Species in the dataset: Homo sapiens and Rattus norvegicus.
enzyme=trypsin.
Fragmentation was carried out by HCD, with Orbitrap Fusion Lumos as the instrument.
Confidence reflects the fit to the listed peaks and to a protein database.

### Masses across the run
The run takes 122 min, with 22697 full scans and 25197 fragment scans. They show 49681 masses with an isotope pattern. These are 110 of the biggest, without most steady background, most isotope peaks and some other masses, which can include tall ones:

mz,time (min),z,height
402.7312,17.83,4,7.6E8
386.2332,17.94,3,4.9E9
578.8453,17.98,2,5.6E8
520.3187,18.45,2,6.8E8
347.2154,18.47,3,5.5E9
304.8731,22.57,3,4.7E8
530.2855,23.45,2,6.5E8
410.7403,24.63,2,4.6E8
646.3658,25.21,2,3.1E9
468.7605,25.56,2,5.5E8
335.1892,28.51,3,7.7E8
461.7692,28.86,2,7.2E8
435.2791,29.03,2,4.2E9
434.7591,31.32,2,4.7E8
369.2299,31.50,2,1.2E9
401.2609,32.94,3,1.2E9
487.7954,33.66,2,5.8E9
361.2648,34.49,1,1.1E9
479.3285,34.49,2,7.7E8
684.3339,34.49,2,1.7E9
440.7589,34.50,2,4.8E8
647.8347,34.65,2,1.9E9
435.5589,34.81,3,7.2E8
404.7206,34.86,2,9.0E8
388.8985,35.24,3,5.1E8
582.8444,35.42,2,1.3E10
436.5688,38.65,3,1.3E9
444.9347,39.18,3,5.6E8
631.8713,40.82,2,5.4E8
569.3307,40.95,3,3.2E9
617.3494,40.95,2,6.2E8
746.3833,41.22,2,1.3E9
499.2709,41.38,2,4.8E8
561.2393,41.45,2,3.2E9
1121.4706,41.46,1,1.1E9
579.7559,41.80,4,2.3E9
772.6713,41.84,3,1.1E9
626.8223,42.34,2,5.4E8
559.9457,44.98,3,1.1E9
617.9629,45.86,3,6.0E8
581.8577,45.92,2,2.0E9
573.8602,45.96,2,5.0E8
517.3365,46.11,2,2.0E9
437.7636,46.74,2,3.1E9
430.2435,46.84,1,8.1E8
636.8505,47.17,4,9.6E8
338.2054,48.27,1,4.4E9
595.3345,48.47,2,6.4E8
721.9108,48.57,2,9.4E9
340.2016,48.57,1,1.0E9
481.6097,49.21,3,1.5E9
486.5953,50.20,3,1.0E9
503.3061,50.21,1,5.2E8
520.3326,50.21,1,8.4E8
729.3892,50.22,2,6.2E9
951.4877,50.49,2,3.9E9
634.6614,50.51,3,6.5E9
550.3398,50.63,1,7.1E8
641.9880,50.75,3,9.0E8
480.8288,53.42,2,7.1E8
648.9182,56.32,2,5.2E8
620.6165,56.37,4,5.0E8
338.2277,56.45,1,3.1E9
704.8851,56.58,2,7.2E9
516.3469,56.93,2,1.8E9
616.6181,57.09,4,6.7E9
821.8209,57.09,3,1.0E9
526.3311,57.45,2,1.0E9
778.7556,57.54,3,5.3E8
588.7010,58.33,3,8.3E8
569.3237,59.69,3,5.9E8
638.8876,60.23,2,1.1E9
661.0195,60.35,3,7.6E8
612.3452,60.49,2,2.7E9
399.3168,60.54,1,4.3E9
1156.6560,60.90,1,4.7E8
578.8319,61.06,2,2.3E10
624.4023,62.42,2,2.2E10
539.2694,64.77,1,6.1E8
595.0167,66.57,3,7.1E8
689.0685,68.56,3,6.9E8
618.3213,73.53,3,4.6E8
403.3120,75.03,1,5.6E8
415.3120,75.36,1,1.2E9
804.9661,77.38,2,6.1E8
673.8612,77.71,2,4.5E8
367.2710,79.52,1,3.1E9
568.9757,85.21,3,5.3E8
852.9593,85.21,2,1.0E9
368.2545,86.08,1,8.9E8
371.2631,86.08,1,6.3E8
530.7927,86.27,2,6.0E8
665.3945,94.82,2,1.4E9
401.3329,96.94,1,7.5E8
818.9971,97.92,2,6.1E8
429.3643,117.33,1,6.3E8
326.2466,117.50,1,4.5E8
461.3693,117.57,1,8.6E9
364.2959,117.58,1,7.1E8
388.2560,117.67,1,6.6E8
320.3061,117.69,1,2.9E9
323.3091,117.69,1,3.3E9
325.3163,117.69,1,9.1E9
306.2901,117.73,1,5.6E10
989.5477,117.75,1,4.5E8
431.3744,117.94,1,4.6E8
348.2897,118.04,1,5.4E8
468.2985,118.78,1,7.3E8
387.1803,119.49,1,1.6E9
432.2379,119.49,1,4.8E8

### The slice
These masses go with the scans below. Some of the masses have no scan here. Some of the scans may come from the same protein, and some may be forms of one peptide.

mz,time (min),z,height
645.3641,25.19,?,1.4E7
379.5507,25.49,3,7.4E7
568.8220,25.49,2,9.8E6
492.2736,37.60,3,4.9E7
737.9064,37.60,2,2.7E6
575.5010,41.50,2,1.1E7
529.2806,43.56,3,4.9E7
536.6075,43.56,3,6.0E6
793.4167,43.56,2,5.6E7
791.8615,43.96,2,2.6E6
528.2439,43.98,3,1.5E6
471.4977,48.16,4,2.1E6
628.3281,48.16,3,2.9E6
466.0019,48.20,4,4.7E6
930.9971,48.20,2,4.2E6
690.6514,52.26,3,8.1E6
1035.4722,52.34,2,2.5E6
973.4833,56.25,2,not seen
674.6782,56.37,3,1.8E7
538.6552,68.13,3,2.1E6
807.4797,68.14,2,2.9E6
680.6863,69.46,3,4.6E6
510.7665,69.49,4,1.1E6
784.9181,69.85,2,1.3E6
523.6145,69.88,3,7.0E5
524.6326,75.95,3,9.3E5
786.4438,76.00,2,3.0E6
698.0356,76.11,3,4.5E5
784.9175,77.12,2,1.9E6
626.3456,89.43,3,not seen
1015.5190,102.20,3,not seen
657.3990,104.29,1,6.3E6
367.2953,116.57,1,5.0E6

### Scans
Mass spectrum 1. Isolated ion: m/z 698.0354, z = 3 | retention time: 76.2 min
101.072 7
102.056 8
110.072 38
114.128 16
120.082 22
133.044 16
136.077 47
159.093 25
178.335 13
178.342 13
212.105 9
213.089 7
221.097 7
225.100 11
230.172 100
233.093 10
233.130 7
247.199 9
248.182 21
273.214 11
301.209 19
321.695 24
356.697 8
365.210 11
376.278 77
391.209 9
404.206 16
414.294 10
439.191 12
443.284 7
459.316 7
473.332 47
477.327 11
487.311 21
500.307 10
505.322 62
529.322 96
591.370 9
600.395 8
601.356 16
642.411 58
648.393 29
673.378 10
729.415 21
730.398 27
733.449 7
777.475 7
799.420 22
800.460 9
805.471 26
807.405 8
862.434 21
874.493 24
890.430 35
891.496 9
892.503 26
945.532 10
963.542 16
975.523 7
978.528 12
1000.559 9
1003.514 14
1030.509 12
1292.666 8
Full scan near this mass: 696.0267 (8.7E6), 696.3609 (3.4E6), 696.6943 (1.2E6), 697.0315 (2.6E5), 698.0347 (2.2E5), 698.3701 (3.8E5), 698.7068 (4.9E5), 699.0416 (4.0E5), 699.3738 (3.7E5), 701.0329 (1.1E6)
Peak assignments: y1 +K[TMT6plex] 376.278, y2 +E 505.322, y3^2 +H 321.695, y4 +S 729.415, y4^2 365.210, y7 +DDA 1030.509, b1 +[TMT6plex]-A 301.209, b2 +L 414.294, b3 +D 529.322, b4 +I 642.411, b5 +Y 805.471, b6 +S 892.503, b7 +A 963.542, b10 +VDD 1292.666, y2-H2O 487.311, y4-NH3^2 356.697, b6-H2O 874.493, b7-H2O 945.532, a1 273.214, a5 777.475, int SH 225.100, imm. E 102.056, imm. H 110.072, imm. Y 136.077, cleaved tag 230.172
Putative peptide: [TMT6plex]-ALDIYSAVDDASHEK[TMT6plex], 0.99
From: Cocaine- and amphetamine-regulated transcript protein (CARTPT, Q16568, Homo sapiens)

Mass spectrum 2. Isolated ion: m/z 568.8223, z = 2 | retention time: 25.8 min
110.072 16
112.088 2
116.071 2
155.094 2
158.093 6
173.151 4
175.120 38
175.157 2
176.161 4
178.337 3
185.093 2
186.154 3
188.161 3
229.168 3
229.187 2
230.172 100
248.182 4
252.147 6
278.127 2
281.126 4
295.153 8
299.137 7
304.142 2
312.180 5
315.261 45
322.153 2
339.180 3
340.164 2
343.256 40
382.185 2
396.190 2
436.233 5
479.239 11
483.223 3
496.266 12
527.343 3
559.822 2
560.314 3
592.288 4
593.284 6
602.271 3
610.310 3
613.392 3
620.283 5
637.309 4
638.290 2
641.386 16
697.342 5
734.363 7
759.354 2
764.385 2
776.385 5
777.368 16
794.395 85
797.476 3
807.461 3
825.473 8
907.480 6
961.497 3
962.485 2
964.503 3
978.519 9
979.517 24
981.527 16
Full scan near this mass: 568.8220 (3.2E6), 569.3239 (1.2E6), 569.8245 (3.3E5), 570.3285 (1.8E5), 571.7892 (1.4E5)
Peak assignments: y1 +R 175.120, y2 +H 312.180, y4 +PS 496.266, y5 +N 610.310, y6 +S 697.342, y7 +P 794.395, b1 +[TMT6plex]-I 343.256, b3 +PS 527.343, b4 +N 641.386, b6 +PS 825.473, y1-NH3 158.093, y2-NH3 295.153, y3-NH3 382.185, y4-NH3 479.239, y5-NH3 593.284, y7-H2O 776.385, y7-NH3 777.368, b6-H2O 807.461, a1 315.261, a4 613.392, a6 797.476, precursor-H2O^2 559.822, precursor-NH3^2 560.314, int PS 185.093, int PSN-H2O 281.126, int PSN 299.137, int PSH-H2O 304.142, int PSH 322.153, int PSNP 396.190, int PSNPS 483.223, int PSNPSH 620.283, imm. H 110.072, imm. R-NH3 112.088, cleaved tag 230.172
Putative peptide: [TMT6plex]-IPSNPSHR, 0.99
From: EGF-containing fibulin-like extracellular matrix protein 1 (EFEMP1, Q12805, Homo sapiens)

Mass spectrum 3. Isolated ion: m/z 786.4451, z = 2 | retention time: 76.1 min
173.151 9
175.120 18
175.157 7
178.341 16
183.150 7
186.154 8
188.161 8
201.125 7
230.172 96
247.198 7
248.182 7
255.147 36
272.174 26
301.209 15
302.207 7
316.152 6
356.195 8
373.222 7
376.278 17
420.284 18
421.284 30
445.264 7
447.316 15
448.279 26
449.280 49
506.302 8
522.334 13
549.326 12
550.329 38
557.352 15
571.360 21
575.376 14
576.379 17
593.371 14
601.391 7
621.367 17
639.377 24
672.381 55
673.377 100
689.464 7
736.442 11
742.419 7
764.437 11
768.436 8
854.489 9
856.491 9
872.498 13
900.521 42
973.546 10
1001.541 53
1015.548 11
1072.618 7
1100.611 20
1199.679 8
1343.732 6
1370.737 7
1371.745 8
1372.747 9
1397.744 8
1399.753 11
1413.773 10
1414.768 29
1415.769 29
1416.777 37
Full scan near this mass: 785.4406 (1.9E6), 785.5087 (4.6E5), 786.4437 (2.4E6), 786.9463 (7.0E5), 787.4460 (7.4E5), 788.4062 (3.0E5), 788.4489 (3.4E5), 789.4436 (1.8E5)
Peak assignments: y1 +R 175.120, y2 +P 272.174, y3 +T 373.222, y5 +VV 571.360, y8 +ISE 900.521, y9 +D 1015.548, b2 +[TMT6plex]-VK[Succinyl] 557.352, b3 +D 672.381, b5 +IS 872.498, b6 +E 1001.541, b7 +V 1100.611, b8 +V 1199.679, y2-NH3 255.147, y3-NH3 356.195, b4-NH3 768.436, b5-H2O 854.489, a6 973.546, a7 1072.618, int DIS 316.152, cleaved tag 230.172
Putative peptide: [TMT6plex]-VK[Succinyl]DISEVVTPR, 0.90
From: Complement factor B (CFB, P00751, Homo sapiens)

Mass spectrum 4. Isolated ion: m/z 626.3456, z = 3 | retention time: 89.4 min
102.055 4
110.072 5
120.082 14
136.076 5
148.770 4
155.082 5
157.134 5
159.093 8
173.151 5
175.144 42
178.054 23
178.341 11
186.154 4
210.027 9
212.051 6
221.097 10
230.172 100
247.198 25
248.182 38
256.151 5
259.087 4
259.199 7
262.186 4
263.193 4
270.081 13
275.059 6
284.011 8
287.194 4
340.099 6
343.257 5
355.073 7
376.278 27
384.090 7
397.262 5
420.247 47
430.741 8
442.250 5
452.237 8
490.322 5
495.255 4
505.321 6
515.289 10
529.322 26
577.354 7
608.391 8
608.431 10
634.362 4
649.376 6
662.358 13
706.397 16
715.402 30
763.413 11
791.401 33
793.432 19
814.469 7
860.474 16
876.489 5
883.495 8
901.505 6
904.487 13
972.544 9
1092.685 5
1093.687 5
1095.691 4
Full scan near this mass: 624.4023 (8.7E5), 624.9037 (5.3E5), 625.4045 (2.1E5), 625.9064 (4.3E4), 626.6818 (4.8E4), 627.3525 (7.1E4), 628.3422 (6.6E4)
Peak assignments: y1 +K[TMT6plex] 376.278, y2 +N 490.322, y3 +S 577.354, y4 +E 706.397, y5 +G 763.413, y6 +P 860.474, y6^2 430.741, b1 +[TMT6plex]-G 287.194, b3 +PM 515.289, b4 +F 662.358, b5 +E 791.401, b6 +L 904.487, a1 259.199, a4 634.362, a6 876.489, imm. E 102.055, imm. F 120.082, cleaved tag 230.172
Putative peptide: [TMT6plex]-GPMFELLPGESNK[TMT6plex], 0.99
From: Serglycin (SRGN, P10124, Homo sapiens)

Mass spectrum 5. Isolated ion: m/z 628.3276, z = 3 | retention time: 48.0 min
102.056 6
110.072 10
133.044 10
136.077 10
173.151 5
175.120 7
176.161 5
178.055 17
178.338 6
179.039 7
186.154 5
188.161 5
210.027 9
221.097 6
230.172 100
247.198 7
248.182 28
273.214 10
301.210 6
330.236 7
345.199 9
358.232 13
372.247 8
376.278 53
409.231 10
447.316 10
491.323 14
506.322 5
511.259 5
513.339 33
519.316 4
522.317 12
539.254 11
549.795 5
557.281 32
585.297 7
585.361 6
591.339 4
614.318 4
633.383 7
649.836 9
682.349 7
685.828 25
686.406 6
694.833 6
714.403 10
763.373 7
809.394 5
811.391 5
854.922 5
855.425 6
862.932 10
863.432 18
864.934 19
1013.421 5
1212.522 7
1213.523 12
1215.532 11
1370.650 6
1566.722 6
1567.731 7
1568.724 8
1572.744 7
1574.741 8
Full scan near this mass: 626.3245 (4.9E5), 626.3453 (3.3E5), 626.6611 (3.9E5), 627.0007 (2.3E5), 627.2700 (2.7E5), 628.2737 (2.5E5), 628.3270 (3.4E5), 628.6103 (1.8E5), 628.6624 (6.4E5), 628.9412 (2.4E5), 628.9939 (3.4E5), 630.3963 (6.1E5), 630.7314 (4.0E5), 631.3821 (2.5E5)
Peak assignments: y1 +K[TMT6plex] 376.278, y2 +H 513.339, y7^2 585.297, b1 +[TMT6plex]-Q 358.232, b3 +LN 585.361, b4 +E 714.403, b9 1370.650, a1 330.236, a4 686.406, imm. E 102.056, imm. H 110.072, imm. Y 136.077, cleaved tag 230.172
Putative peptide: [TMT6plex]-QLNEINYEDHK[TMT6plex] and a sodium ion in place of a proton (+21.982 Da), position not fixed by the fragments, 0.90
From: Complement factor B (CFB, P00751, Homo sapiens)

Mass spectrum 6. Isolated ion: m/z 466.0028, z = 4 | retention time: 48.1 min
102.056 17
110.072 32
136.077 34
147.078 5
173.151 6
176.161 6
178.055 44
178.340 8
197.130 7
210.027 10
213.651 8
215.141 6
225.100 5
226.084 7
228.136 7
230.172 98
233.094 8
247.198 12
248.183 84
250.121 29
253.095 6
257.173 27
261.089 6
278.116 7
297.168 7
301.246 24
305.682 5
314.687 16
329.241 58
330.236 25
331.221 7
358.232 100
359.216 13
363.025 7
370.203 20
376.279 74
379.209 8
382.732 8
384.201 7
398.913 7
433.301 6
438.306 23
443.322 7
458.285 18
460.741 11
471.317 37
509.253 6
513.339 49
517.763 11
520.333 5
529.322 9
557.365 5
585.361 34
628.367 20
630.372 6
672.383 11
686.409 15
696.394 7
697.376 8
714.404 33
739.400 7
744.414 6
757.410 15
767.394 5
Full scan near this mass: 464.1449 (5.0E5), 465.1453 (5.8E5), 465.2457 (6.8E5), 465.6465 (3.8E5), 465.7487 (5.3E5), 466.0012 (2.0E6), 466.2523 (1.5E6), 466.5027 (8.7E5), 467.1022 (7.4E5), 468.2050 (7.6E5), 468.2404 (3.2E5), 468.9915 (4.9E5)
Against scan 5, the neutral mass is about 21.98 Da lighter. Recurring here: scan 5's b1, b3, b4, y1 and y2.
Peak assignments: y1 +K[TMT6plex] 376.279, y2 +H 513.339, y2^2 257.173, y3 +D 628.367, y3^2 314.687, y4 +E 757.410, y4^2 379.209, y5^2 +Y 460.741, y6^2 +N 517.763, b1 +[TMT6plex]-Q 358.232, b2 +L 471.317, b3 +N 585.361, b4 +E 714.404, y3-H2O^2 305.682, y4-H2O 739.400, y4-H2O^2 370.203, y6-NH3^2 509.253, b4-H2O 696.394, b4-NH3 697.376, a1 330.236, a2 443.322, a3 557.365, a4 686.409, int DH-CO 225.100, int LN 228.136, int NY-CO 250.121, int DH 253.095, int NY 278.116, imm. E 102.056, imm. H 110.072, imm. Y 136.077, cleaved tag 230.172
Putative peptide: [TMT6plex]-QLNEINYEDHK[TMT6plex], 0.99
From: Complement factor B (CFB, P00751, Homo sapiens)

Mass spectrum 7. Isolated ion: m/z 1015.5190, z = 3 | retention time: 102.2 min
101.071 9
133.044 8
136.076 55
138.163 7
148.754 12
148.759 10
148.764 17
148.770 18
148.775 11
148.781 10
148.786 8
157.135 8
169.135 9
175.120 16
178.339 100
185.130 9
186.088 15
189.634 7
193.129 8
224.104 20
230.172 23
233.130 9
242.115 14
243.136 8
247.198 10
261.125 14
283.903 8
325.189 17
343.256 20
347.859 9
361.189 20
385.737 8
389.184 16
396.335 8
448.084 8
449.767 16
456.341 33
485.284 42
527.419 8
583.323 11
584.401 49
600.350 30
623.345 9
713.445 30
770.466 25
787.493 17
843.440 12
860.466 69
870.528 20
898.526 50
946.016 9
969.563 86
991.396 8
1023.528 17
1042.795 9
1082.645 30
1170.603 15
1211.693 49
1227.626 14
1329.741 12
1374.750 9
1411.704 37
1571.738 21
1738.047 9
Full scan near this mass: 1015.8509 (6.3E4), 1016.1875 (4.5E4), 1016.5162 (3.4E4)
Peak assignments: y1 +R 175.120, y5 600.350, y7 +PY 860.466, y8 +Y 1023.528, y9 +F 1170.603, y10 +G 1227.626, y12 +PS 1411.704, y13 +C[Carbamidomethyl] 1571.738, b1 +[TMT6plex]-L 343.256, b2 +L 456.341, b3 +Q 584.401, b4 +E 713.445, b5 +G 770.466, b6 +Q 898.526, b7 +A 969.563, b8 +L 1082.645, b9 +E 1211.693, b10 +Y 1374.750, y4-H2O 485.284, y5-NH3 583.323, y7-NH3 843.440, a6 870.528, int AL-CO 157.135, int AL 185.130, int GQ 186.088, int PSG-H2O 224.104, int YP-CO 233.130, int PSG 242.115, int LE 243.136, int YP 261.125, int PVQ 325.189, int PSGF 389.184, imm. Q 101.071, imm. C(cam) 133.044, imm. Y 136.076, cleaved tag 230.172
Putative peptide: [TMT6plex]-LLQEGQALEYVC[Carbamidomethyl]PSGFYPYPVQTR, 0.99
From: Complement factor B (CFB, P00751, Homo sapiens)

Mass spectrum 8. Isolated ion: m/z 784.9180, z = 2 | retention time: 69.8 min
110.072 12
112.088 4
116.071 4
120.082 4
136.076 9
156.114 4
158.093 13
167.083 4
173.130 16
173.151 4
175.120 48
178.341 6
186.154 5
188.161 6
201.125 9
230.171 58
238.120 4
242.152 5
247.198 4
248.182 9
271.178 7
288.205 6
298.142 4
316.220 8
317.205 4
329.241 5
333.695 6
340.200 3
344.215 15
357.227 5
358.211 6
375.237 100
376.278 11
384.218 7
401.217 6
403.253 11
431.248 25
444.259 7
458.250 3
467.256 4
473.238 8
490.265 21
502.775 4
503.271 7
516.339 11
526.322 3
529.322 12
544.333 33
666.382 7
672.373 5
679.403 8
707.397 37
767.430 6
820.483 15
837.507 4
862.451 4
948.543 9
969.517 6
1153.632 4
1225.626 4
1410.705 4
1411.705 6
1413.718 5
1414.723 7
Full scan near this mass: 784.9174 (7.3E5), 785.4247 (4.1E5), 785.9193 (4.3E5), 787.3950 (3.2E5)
Peak assignments: y1 +R 175.120, y2 +L 288.205, y3 +S 375.237, y4 +N[Deamidated] 490.265, y7 +LQM 862.451, y10 +TVY 1225.626, b1 +[TMT6plex]-N 344.215, b3 +TV 544.333, b4 +Y 707.397, b5 +L 820.483, b6 +Q 948.543, y1-NH3 158.093, y2-NH3 271.178, y3-H2O 357.227, y3-NH3 358.211, y4-NH3 473.238, b3-H2O 526.322, a1 316.220, a3 516.339, a4 679.403, int TV-CO 173.130, int TV 201.125, int LQ 242.152, imm. R-NH3 112.088, imm. Y 136.076, cleaved tag 230.171
Putative peptide: [TMT6plex]-NTVYLQMN[Deamidated]SLR, 0.99
From: Immunoglobulin alpha-2 heavy chain (P0DOX2, Homo sapiens)

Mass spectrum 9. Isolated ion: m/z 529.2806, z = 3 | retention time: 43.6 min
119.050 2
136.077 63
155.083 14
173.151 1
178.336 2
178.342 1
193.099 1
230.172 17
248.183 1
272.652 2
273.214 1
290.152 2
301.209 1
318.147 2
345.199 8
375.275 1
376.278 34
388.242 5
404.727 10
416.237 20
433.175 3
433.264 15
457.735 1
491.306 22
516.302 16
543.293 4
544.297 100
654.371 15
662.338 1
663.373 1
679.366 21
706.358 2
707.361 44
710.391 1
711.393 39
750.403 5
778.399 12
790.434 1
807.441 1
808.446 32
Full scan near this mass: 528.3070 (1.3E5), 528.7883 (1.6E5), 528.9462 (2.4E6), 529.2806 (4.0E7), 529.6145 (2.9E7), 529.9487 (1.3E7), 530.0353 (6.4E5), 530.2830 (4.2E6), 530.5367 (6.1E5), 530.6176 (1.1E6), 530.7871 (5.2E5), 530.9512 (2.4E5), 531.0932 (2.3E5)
Peak assignments: y1 +K[TMT6plex] 376.278, y2 +D 491.306, y3 +Y 654.371, y4 +G 711.393, y5 +P 808.446, y5^2 404.727, b1 +[TMT6plex]-D 345.199, b2 +A 416.237, b3 +Q 544.297, b4 +Y 707.361, b5 +A 778.399, y5-H2O 790.434, a2 388.242, a3 516.302, a4 679.366, a5 750.403, int PG 155.083, int PGY 318.147, int PGYD 433.175, imm. Y 136.077, cleaved tag 230.172
Putative peptide: [TMT6plex]-DAQYAPGYDK[TMT6plex], 0.99
From: Complement factor B (CFB, P00751, Homo sapiens)

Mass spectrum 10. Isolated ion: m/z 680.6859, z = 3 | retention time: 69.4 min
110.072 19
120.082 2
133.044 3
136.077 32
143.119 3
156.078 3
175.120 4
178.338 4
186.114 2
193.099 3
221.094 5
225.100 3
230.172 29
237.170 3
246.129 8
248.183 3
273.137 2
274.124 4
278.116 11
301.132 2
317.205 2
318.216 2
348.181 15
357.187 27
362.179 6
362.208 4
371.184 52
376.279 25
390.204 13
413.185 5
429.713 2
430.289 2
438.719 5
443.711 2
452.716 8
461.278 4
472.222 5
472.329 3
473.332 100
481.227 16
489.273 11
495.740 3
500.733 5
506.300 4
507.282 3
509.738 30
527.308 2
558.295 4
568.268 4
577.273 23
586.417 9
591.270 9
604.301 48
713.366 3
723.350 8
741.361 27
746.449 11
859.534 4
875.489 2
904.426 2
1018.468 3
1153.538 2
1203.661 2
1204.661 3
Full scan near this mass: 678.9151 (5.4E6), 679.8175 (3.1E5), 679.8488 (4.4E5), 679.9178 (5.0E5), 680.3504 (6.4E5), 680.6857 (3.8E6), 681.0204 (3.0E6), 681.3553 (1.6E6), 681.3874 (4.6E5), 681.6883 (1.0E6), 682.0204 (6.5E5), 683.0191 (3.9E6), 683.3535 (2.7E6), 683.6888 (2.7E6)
Peak assignments: y1 +K[TMT6plex] 376.279, y2 +P 473.332, y2^2 237.170, y3 +L 586.417, y4 +C[Carbamidomethyl] 746.449, y5 +L 859.534, b1 +[TMT6plex]-C[Carbamidomethyl] 390.204, b2 +V 489.273, b3 +N[Deamidated] 604.301, b4 +H 741.361, b4^2 371.184, b5 +Y 904.426, b5^2 452.716, b6^2 +G 481.227, b7 +G 1018.468, b7^2 509.738, b8^2 +Y 591.270, b4-H2O 723.350, b4-H2O^2 362.179, b5-H2O^2 443.711, b6-H2O^2 472.222, b7-H2O^2 500.733, a1 362.208, a2 461.278, a4 713.366, int YG-CO 193.099, int YG 221.094, int LC[Carbamidomethyl]-CO 246.129, int HY-CO 273.137, int LC[Carbamidomethyl] 274.124, int YGG 278.116, int HY 301.132, imm. H 110.072, imm. C(cam) 133.044, imm. Y 136.077, cleaved tag 230.172
Putative peptide: [TMT6plex]-C[Carbamidomethyl]VN[Deamidated]HYGGYLC[Carbamidomethyl]LPK[TMT6plex], 0.99
From: EGF-containing fibulin-like extracellular matrix protein 1 (EFEMP1, Q12805, Homo sapiens)

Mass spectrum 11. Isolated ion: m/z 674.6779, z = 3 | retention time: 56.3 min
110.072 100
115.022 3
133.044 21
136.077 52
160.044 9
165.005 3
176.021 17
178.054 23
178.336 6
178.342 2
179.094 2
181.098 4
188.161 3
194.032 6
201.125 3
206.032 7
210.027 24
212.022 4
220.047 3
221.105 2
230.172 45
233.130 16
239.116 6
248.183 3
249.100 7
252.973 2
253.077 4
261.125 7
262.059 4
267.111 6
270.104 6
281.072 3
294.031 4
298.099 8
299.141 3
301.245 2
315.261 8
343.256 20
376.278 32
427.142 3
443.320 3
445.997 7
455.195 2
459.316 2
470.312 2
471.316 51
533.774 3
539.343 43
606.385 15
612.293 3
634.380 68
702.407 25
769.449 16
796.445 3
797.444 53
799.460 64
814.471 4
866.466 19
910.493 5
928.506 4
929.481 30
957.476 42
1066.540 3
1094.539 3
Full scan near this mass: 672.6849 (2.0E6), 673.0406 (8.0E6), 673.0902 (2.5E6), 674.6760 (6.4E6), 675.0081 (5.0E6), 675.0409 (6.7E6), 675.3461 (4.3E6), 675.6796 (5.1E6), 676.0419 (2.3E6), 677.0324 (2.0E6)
Peak assignments: y1 +K[TMT6plex] 376.278, y2 +Y 539.343, y3 +Y 702.407, y4 +P 799.460, y5 +E 928.506, b1 +[TMT6plex]-I 343.256, b2 +Q 471.316, b3 +Y 634.380, b4 +Y 797.444, b5 +C[Carbamidomethyl] 957.476, b6 +H 1094.539, b7^2 +E 612.293, y5-H2O 910.493, a1 315.261, a2 443.320, a3 606.385, a4 769.449, a5 929.481, a6 1066.540, int PY-CO 233.130, int HE-CO 239.116, int HE-H2O 249.100, int PY 261.125, int HE 267.111, int C[Carbamidomethyl]H-CO 270.104, int C[Carbamidomethyl]H 298.099, int C[Carbamidomethyl]HE 427.142, int QYY 455.195, imm. H 110.072, imm. C(cam) 133.044, imm. Y 136.077, cleaved tag 230.172
Putative peptide: [TMT6plex]-IQYYC[Carbamidomethyl]HEPYYK[TMT6plex], 0.99
From: Complement C1r subcomponent (C1R, P00736, Homo sapiens)

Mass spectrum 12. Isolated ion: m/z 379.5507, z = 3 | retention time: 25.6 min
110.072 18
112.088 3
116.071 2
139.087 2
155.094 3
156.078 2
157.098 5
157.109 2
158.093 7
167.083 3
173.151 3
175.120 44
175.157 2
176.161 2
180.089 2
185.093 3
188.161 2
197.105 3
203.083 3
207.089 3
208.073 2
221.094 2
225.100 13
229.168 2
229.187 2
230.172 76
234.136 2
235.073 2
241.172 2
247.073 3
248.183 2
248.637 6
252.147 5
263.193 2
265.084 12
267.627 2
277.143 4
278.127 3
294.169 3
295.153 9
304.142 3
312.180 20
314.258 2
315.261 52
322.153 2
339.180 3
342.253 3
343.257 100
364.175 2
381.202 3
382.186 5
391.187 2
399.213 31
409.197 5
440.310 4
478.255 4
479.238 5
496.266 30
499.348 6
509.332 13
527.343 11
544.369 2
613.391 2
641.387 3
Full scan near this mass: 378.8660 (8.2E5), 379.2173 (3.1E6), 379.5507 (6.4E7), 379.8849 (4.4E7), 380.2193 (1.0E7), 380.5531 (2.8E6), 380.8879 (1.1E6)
Same neutral mass as scan 2, in a different charge state and at about the same time. Recurring here: that scan's b1, b3, b4, y1, y2 and y4.
Peak assignments: y1 +R 175.120, y2 +H 312.180, y3 +S 399.213, y4 +P 496.266, y4^2 248.637, b1 +[TMT6plex]-I 343.257, b2 +P 440.310, b3 +S 527.343, b4 +N 641.387, y1-H2O 157.109, y1-NH3 158.093, y2-H2O 294.169, y2-NH3 295.153, y3-H2O 381.202, y3-NH3 382.186, y4-H2O 478.255, y4-NH3 479.238, b3-H2O 509.332, a1 315.261, a3 499.348, a4 613.391, int PS-CO 157.098, int PS-H2O 167.083, int PS 185.093, int SH-CO 197.105, int SH-H2O 207.089, int SH 225.100, int PSH-H2O 304.142, int PSH 322.153, imm. H 110.072, imm. R-NH3 112.088, cleaved tag 230.172
Putative peptide: [TMT6plex]-IPSNPSHR, 0.99
From: EGF-containing fibulin-like extracellular matrix protein 1 (EFEMP1, Q12805, Homo sapiens)

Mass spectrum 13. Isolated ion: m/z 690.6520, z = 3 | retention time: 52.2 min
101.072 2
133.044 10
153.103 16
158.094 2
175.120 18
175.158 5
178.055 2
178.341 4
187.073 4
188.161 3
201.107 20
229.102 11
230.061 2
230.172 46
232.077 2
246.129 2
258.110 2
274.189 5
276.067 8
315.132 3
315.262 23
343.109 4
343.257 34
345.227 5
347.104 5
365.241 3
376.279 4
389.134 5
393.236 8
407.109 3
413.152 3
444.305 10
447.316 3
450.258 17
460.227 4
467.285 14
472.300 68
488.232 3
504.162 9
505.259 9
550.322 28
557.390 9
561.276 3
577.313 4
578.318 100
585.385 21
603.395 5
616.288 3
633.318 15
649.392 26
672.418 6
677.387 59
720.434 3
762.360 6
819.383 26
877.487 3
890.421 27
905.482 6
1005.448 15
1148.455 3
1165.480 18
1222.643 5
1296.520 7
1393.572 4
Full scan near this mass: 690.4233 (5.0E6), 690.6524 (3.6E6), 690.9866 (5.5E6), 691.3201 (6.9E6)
Peak assignments: y1 +R 175.120, y2 +V 274.189, y3 +A 345.227, y4 +C[Carbamidomethyl] 505.259, y5 +Q 633.318, y6 +E 762.360, y7 +G 819.383, y8 +A 890.421, y9 +D 1005.448, y10 +C[Carbamidomethyl] 1165.480, y11 +M 1296.520, y12 +P 1393.572, b1 +[TMT6plex]-Y 393.236, b2 +G 450.258, b3 +Q 578.318, b4 +V 677.387, b6 +PM 905.482, y1-NH3 158.094, y4-NH3 488.232, y5-NH3 616.288, y10-NH3 1148.455, a1 365.241, a3 550.322, a4 649.392, a6 877.487, int DA 187.073, int PM-CO 201.107, int PM 229.102, int C[Carbamidomethyl]A 232.077, int EQ 258.110, int C[Carbamidomethyl]D 276.067, int GEQ 315.132, int C[Carbamidomethyl]DA 347.104, int PMC[Carbamidomethyl] 389.134, int MC[Carbamidomethyl]D 407.109, int PMC[Carbamidomethyl]D 504.162, imm. Q 101.072, imm. C(cam) 133.044, cleaved tag 230.172
Putative peptide: [TMT6plex]-YGQVPMC[Carbamidomethyl]DAGEQC[Carbamidomethyl]AVR, 0.99
From: Cocaine- and amphetamine-regulated transcript protein (CARTPT, Q16568, Homo sapiens)

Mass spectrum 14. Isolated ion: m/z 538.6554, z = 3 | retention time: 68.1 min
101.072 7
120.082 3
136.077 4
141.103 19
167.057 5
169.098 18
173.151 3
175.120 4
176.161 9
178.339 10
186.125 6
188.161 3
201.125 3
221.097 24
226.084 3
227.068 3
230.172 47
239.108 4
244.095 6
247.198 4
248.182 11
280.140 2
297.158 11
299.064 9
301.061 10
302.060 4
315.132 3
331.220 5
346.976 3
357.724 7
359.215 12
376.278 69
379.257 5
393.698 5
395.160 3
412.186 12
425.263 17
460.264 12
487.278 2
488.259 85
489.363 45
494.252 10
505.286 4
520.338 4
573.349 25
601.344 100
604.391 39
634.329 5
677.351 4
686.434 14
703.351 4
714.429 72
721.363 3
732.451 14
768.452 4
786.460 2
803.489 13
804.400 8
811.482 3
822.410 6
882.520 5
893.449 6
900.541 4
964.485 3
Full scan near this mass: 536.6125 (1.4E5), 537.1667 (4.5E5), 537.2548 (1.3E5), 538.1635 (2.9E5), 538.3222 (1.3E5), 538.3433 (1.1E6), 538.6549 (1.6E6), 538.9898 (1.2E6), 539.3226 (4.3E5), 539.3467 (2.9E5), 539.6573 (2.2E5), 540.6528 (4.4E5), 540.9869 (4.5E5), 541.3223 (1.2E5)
Peak assignments: y1 +K[TMT6plex] 376.278, y2 +I 489.363, y3 +D 604.391, y4 +Q 732.451, y5 +A 803.489, y6 +P 900.541, b1 +[TMT6plex]-E 359.215, b2 +E 488.259, b3 +L 601.344, b4 +L 714.429, b5 +P 811.482, b6 +A 882.520, y4-H2O^2 357.724, y5-NH3 786.460, a1 331.220, a2 460.264, a3 573.349, a4 686.434, int PA-CO 141.103, int PA 169.098, int QD 244.095, int PAQ 297.158, int AQD 315.132, int PAQD 412.186, imm. Q 101.072, cleaved tag 230.172
Putative peptide: [TMT6plex]-EELLPAQDIK[TMT6plex], 0.99
From: Complement factor B (CFB, P00751, Homo sapiens)

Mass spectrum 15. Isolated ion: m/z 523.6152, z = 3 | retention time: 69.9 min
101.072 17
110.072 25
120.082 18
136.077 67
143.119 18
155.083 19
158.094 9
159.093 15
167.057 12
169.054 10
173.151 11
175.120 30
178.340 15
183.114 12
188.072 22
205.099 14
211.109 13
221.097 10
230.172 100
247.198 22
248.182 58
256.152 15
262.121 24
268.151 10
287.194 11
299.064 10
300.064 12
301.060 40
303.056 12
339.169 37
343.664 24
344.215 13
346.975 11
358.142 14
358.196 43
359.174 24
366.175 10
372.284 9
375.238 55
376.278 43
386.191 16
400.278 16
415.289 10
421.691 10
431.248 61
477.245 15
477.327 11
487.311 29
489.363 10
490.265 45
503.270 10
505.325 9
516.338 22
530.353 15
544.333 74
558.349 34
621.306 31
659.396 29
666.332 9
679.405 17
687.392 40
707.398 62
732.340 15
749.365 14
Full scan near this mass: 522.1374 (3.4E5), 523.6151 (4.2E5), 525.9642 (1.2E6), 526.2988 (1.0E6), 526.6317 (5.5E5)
Same neutral mass as scan 8, in a different charge state and at about the same time. Shared peaks include that scan's b1, b3, b4, y1, y3 and y4.
Peak assignments: y1 +R 175.120, y3 +SL 375.238, y4 +N[Deamidated] 490.265, y5 +M 621.306, y6 +Q 749.365, b1 +[TMT6plex]-N 344.215, b3 +TV 544.333, b4 +Y 707.398, y1-NH3 158.094, y6-NH3 732.340, a3 516.338, a4 679.405, imm. Q 101.072, imm. Y 136.077, cleaved tag 230.172
Putative peptide: [TMT6plex]-NTVYLQMN[Deamidated]SLR, 0.99
From: Immunoglobulin alpha-2 heavy chain (P0DOX2, Homo sapiens)

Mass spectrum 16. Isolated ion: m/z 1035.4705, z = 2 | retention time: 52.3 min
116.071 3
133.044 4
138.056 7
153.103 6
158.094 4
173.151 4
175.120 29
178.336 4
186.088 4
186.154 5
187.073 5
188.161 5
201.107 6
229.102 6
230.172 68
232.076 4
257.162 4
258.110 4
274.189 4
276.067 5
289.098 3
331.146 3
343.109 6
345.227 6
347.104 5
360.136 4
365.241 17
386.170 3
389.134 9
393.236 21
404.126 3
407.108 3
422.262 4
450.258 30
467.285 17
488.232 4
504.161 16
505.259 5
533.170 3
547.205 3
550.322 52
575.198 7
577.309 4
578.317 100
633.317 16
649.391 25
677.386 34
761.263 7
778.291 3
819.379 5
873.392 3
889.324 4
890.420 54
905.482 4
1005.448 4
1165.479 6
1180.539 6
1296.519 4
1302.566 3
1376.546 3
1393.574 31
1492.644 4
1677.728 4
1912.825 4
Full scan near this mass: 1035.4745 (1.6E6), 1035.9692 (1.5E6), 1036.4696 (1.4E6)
Same neutral mass as scan 13, in a different charge state and at about the same time. Shared peaks include scan 13's y4, y5, y7, y8, y9, y10, y11 and y12.
Peak assignments: y1 +R 175.120, y2 +V 274.189, y3 +A 345.227, y4 +C[Carbamidomethyl] 505.259, y5 +Q 633.317, y7 +GE 819.379, y8 +A 890.420, y9 +D 1005.448, y10 +C[Carbamidomethyl] 1165.479, y11 +M 1296.519, y12 +P 1393.574, y13 +V 1492.644, y15 +GQ 1677.728, b1 +[TMT6plex]-Y 393.236, b2 +G 450.258, b3 +Q 578.317, b4 +V 677.386, b6 +PM 905.482, b8 +C[Carbamidomethyl]D 1180.539, y1-NH3 158.094, y2-NH3 257.162, y4-NH3 488.232, y8-NH3 873.392, y12-NH3 1376.546, a1 365.241, a2 422.262, a3 550.322, a4 649.391, int GQ 186.088, int DA 187.073, int PM-CO 201.107, int PM 229.102, int C[Carbamidomethyl]A 232.076, int EQ 258.110, int C[Carbamidomethyl]D 276.067, int QC[Carbamidomethyl] 289.098, int C[Carbamidomethyl]AV 331.146, int C[Carbamidomethyl]DA 347.104, int QC[Carbamidomethyl]A 360.136, int AGEQ 386.170, int PMC[Carbamidomethyl] 389.134, int C[Carbamidomethyl]DAG 404.126, int MC[Carbamidomethyl]D 407.108, int PMC[Carbamidomethyl]D 504.161, int PMC[Carbamidomethyl]DA 575.198, imm. C(cam) 133.044, cleaved tag 230.172
Putative peptide: [TMT6plex]-YGQVPMC[Carbamidomethyl]DAGEQC[Carbamidomethyl]AVR, 0.99
From: Cocaine- and amphetamine-regulated transcript protein (CARTPT, Q16568, Homo sapiens)

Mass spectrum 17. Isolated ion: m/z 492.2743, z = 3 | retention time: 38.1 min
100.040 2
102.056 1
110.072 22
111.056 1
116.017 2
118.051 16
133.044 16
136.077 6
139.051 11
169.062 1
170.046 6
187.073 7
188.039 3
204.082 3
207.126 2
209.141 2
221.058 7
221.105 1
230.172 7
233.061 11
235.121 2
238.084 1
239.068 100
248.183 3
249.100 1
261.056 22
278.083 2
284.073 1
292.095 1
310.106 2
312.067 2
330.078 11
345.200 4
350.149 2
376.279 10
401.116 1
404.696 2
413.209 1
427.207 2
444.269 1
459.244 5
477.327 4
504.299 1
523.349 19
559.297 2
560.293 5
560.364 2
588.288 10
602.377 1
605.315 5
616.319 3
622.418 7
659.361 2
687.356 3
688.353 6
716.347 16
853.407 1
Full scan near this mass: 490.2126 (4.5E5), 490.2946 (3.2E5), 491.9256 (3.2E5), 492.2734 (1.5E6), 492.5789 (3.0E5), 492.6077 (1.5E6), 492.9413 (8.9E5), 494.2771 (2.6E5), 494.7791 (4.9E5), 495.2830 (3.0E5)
Peak assignments: y1 +K[TMT6plex] 376.279, y2 +F 523.349, y3 +V 622.418, y5^2 +QH 444.269, b1 +[TMT6plex]-D 345.200, b2 +N 459.244, b3 +E 588.288, b4 +Q 716.347, b5 +H 853.407, b5^2 427.207, a3 560.293, a4 688.353, imm. E 102.056, imm. H 110.072, cleaved tag 230.172
Putative peptide: [TMT6plex]-DNEQHVFK[TMT6plex], 0.99
From: Complement factor B (CFB, P00751, Homo sapiens)

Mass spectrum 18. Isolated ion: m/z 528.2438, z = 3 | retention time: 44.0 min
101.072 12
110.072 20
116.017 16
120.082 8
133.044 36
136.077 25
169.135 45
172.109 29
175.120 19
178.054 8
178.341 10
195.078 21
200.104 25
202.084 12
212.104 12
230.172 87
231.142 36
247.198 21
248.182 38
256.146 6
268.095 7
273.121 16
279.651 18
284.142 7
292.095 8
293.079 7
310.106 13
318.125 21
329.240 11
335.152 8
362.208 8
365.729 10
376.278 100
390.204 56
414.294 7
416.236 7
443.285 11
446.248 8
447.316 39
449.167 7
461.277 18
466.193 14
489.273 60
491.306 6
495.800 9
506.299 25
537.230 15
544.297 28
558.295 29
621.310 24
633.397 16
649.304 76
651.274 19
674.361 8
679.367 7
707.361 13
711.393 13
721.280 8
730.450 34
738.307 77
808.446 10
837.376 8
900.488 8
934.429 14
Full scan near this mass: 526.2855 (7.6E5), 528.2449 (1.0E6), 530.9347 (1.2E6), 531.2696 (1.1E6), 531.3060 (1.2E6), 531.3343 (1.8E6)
Peak assignments: y1 +R 175.120, y2 +C[Carbamidomethyl] 335.152, y3 +M 466.193, y4 +A 537.230, y5 +N 651.274, y6 +S 738.307, y7 +V 837.376, y8 +P 934.429, b1 +[TMT6plex]-C[Carbamidomethyl] 390.204, b2 +V 489.273, b3 +C[Carbamidomethyl] 649.304, y2-NH3 318.125, y3-NH3 449.167, y6-NH3 721.280, a1 362.208, a2 461.277, a3 621.310, int SNA 273.121, imm. C(cam) 133.044, cleaved tag 230.172
Putative peptide: [TMT6plex]-C[Carbamidomethyl]VC[Carbamidomethyl]PVSNAMC[Carbamidomethyl]R, 0.99
From: EGF-containing fibulin-like extracellular matrix protein 1 (EFEMP1, Q12805, Homo sapiens)

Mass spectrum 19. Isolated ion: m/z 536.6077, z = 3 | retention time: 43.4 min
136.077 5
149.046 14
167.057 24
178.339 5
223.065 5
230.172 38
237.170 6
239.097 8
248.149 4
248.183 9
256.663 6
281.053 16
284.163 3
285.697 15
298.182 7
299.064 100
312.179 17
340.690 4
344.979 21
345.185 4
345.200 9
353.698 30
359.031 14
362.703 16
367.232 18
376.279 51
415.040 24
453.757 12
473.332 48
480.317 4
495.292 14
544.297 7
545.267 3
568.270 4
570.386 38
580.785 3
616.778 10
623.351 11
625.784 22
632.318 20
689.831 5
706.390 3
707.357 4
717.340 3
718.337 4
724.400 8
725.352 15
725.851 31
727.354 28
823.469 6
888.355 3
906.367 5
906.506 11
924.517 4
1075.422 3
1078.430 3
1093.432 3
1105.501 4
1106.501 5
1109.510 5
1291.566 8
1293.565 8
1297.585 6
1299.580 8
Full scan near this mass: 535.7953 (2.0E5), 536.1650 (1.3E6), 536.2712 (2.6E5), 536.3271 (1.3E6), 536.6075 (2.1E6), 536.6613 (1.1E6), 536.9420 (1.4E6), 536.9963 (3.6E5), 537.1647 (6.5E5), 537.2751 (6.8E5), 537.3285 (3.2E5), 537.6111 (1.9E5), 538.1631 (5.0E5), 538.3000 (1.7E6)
Peak assignments: no assignments
Putative peptide: not identified

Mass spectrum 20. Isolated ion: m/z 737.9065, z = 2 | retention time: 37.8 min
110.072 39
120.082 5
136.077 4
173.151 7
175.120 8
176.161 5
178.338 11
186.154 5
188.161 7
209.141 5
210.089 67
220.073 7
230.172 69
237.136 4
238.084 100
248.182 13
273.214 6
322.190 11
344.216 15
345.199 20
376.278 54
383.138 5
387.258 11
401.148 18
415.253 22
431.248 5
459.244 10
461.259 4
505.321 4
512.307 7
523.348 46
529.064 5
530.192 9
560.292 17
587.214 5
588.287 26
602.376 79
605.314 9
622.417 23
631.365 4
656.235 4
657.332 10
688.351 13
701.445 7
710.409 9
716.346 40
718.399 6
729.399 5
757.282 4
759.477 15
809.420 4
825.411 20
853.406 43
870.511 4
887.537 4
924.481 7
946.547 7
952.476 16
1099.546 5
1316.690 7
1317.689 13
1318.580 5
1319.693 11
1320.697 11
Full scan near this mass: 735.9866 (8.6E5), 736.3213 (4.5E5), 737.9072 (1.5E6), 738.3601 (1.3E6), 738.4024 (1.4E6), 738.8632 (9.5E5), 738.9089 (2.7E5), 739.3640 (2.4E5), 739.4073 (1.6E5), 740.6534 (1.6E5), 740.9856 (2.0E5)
Same neutral mass as scan 17, in a different charge state and at about the same time. The peaks in common include scan 17's b1, b2, b3, b4, b5, y1, y2 and y3.
Peak assignments: y1 +K[TMT6plex] 376.278, y2 +F 523.348, y3 +V 622.417, y4 +H 759.477, y5 +Q 887.537, b1 +[TMT6plex]-D 345.199, b2 +N 459.244, b3 +E 588.287, b4 +Q 716.346, b5 +H 853.406, b6 +V 952.476, b7 +F 1099.546, y5-NH3 870.511, a2 431.248, a3 560.292, a4 688.351, a5 825.411, a6 924.481, precursor-NH3^2 729.399, imm. H 110.072, imm. F 120.082, cleaved tag 230.172
Putative peptide: [TMT6plex]-DNEQHVFK[TMT6plex], 0.99
From: Complement factor B (CFB, P00751, Homo sapiens)

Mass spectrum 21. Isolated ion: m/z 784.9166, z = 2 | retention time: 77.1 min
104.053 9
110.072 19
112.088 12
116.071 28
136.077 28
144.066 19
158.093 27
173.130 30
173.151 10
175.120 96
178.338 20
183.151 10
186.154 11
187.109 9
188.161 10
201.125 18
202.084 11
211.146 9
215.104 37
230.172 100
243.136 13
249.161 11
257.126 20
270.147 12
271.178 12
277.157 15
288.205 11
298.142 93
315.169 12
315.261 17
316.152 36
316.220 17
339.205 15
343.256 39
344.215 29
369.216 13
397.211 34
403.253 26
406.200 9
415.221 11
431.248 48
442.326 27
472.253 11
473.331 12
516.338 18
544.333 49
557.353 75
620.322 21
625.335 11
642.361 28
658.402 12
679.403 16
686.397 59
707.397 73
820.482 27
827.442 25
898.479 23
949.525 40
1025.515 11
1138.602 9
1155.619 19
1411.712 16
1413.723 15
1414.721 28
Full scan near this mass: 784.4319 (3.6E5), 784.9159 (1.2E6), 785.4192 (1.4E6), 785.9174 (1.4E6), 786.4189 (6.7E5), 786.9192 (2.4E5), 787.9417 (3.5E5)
The same precursor as scan 8, but 7 min later. A modification may sit on another residue here, which would move the fragments between the two sites. Recurring here: that scan's b1, b3, b4, b5, y1 and y2.
Peak assignments: y1 +R 175.120, y2 +L 288.205, y5 +MNS 620.322, y8 +YLQ[Deamidated] 1025.515, b1 +[TMT6plex]-N 344.215, b3 +TV 544.333, b4 +Y 707.397, b5 +L 820.482, b6 +Q[Deamidated] 949.525, y1-NH3 158.093, y2-NH3 271.178, y4-NH3 472.253, a1 316.220, a3 516.338, a4 679.403, int NSL 315.169, int YLQ[Deamidated] 406.200, imm. M 104.053, imm. R-NH3 112.088, imm. Y 136.077, cleaved tag 230.172
Putative peptide: [TMT6plex]-NTVYLQ[Deamidated]MNSLR, 0.99
From: Immunoglobulin alpha-2 heavy chain (P0DOX2, Homo sapiens)

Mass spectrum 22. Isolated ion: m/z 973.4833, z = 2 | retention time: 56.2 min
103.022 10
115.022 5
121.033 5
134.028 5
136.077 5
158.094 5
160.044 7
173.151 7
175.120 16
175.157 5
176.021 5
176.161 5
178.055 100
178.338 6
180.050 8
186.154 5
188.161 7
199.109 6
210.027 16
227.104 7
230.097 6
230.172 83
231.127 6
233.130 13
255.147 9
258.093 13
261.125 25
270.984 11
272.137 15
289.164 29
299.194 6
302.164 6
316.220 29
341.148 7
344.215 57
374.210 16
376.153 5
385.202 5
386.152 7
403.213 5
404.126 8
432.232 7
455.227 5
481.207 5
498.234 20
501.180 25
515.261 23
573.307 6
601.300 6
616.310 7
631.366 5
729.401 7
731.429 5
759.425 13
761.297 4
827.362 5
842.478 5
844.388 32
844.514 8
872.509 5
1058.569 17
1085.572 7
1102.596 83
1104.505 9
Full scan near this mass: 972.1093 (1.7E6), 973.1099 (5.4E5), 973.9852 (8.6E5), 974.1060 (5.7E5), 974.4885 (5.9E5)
Peak assignments: y1 +R 175.120, y2 +N 289.164, y4 +PE 515.261, y5 +T 616.310, y6 +L 729.401, y7 +I 842.478, y9 +PY 1102.596, b1 +[TMT6plex]-N 344.215, b3 +PC[Carbamidomethyl] 601.300, b5 +QD 844.388, b7 +PY 1104.505, y1-NH3 158.094, y2-NH3 272.137, y4-NH3 498.234, y9-NH3 1085.572, b5-NH3 827.362, a1 316.220, a3 573.307, int TP 199.109, int PE 227.104, int PC[Carbamidomethyl]-CO 230.097, int PY-CO 233.130, int PC[Carbamidomethyl] 258.093, int PY 261.125, int QDP 341.148, int PYI 374.210, int DPY 376.153, int PC[Carbamidomethyl]Q 386.152, int C[Carbamidomethyl]QD 404.126, int PC[Carbamidomethyl]QD 501.180, int PC[Carbamidomethyl]QDPY 761.297, imm. Y 136.077, cleaved tag 230.172
Putative peptide: [TMT6plex]-NPC[Carbamidomethyl]QDPYILTPENR, 0.99
From: EGF-containing fibulin-like extracellular matrix protein 1 (EFEMP1, Q12805, Homo sapiens)

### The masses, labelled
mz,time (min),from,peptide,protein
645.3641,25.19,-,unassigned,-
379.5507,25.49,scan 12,[TMT6plex]-IPSNPSHR,EFEMP1
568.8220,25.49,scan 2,[TMT6plex]-IPSNPSHR,EFEMP1
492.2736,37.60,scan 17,[TMT6plex]-DNEQHVFK[TMT6plex],CFB
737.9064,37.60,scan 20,[TMT6plex]-DNEQHVFK[TMT6plex],CFB
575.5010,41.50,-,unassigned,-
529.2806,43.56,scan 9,[TMT6plex]-DAQYAPGYDK[TMT6plex],CFB
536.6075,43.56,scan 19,unassigned,-
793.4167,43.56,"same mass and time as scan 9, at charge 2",[TMT6plex]-DAQYAPGYDK[TMT6plex],CFB
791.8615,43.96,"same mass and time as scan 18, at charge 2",[TMT6plex]-C[Carbamidomethyl]VC[Carbamidomethyl]PVSNAMC[Carbamidomethyl]R,EFEMP1
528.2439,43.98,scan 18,[TMT6plex]-C[Carbamidomethyl]VC[Carbamidomethyl]PVSNAMC[Carbamidomethyl]R,EFEMP1
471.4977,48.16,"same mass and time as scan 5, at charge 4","[TMT6plex]-QLNEINYEDHK[TMT6plex] and a sodium ion in place of a proton (+21.982 Da), position not fixed by the fragments",CFB
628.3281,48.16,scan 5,"[TMT6plex]-QLNEINYEDHK[TMT6plex], carrying a sodium ion in place of a proton (+21.982 Da) at an undetermined site",CFB
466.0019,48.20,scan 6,[TMT6plex]-QLNEINYEDHK[TMT6plex],CFB
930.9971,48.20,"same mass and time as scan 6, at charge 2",[TMT6plex]-QLNEINYEDHK[TMT6plex],CFB
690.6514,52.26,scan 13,[TMT6plex]-YGQVPMC[Carbamidomethyl]DAGEQC[Carbamidomethyl]AVR,CARTPT
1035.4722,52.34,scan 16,[TMT6plex]-YGQVPMC[Carbamidomethyl]DAGEQC[Carbamidomethyl]AVR,CARTPT
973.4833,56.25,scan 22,[TMT6plex]-NPC[Carbamidomethyl]QDPYILTPENR,EFEMP1
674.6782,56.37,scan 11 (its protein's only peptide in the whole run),[TMT6plex]-IQYYC[Carbamidomethyl]HEPYYK[TMT6plex],C1R (rests on one peptide)
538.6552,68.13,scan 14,[TMT6plex]-EELLPAQDIK[TMT6plex],CFB
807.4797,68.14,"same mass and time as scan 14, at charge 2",[TMT6plex]-EELLPAQDIK[TMT6plex],CFB
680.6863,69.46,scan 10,[TMT6plex]-C[Carbamidomethyl]VN[Deamidated]HYGGYLC[Carbamidomethyl]LPK[TMT6plex],EFEMP1
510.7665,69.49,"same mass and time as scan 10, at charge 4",[TMT6plex]-C[Carbamidomethyl]VN[Deamidated]HYGGYLC[Carbamidomethyl]LPK[TMT6plex],EFEMP1
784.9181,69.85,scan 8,[TMT6plex]-NTVYLQMN[Deamidated]SLR,Immunoglobulin alpha-2 heavy chain (P0DOX2)
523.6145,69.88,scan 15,[TMT6plex]-NTVYLQMN[Deamidated]SLR,Immunoglobulin alpha-2 heavy chain (P0DOX2)
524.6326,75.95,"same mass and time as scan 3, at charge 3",[TMT6plex]-VK[Succinyl]DISEVVTPR,CFB
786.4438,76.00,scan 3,[TMT6plex]-VK[Succinyl]DISEVVTPR,CFB
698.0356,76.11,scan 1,[TMT6plex]-ALDIYSAVDDASHEK[TMT6plex],CARTPT
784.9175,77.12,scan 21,[TMT6plex]-NTVYLQ[Deamidated]MNSLR,Immunoglobulin alpha-2 heavy chain (P0DOX2)
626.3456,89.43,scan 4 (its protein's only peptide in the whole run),[TMT6plex]-GPMFELLPGESNK[TMT6plex],SRGN (rests on one peptide)
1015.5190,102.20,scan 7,[TMT6plex]-LLQEGQALEYVC[Carbamidomethyl]PSGFYPYPVQTR,CFB
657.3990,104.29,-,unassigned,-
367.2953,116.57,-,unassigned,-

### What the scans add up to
- Scans 1, 13 and 16: 2 peptides of Cocaine- and amphetamine-regulated transcript protein (CARTPT, Q16568, Homo sapiens). These scans cover residues 37-51 and 76-91 of its 116 residues.
- Scans 2, 10, 12, 18 and 22: 4 peptides of EGF-containing fibulin-like extracellular matrix protein 1 (EFEMP1, Q12805, Homo sapiens). These scans cover residues 61-73, 149-156 and 363-387 of its 493 residues.
- Scans 3, 5, 6, 7, 9, 14, 17 and 20: 6 peptides of Complement factor B (CFB, P00751, Homo sapiens). These scans cover residues 51-74, 338-348, 447-454, 620-629 and 659-679 of its 764 residues.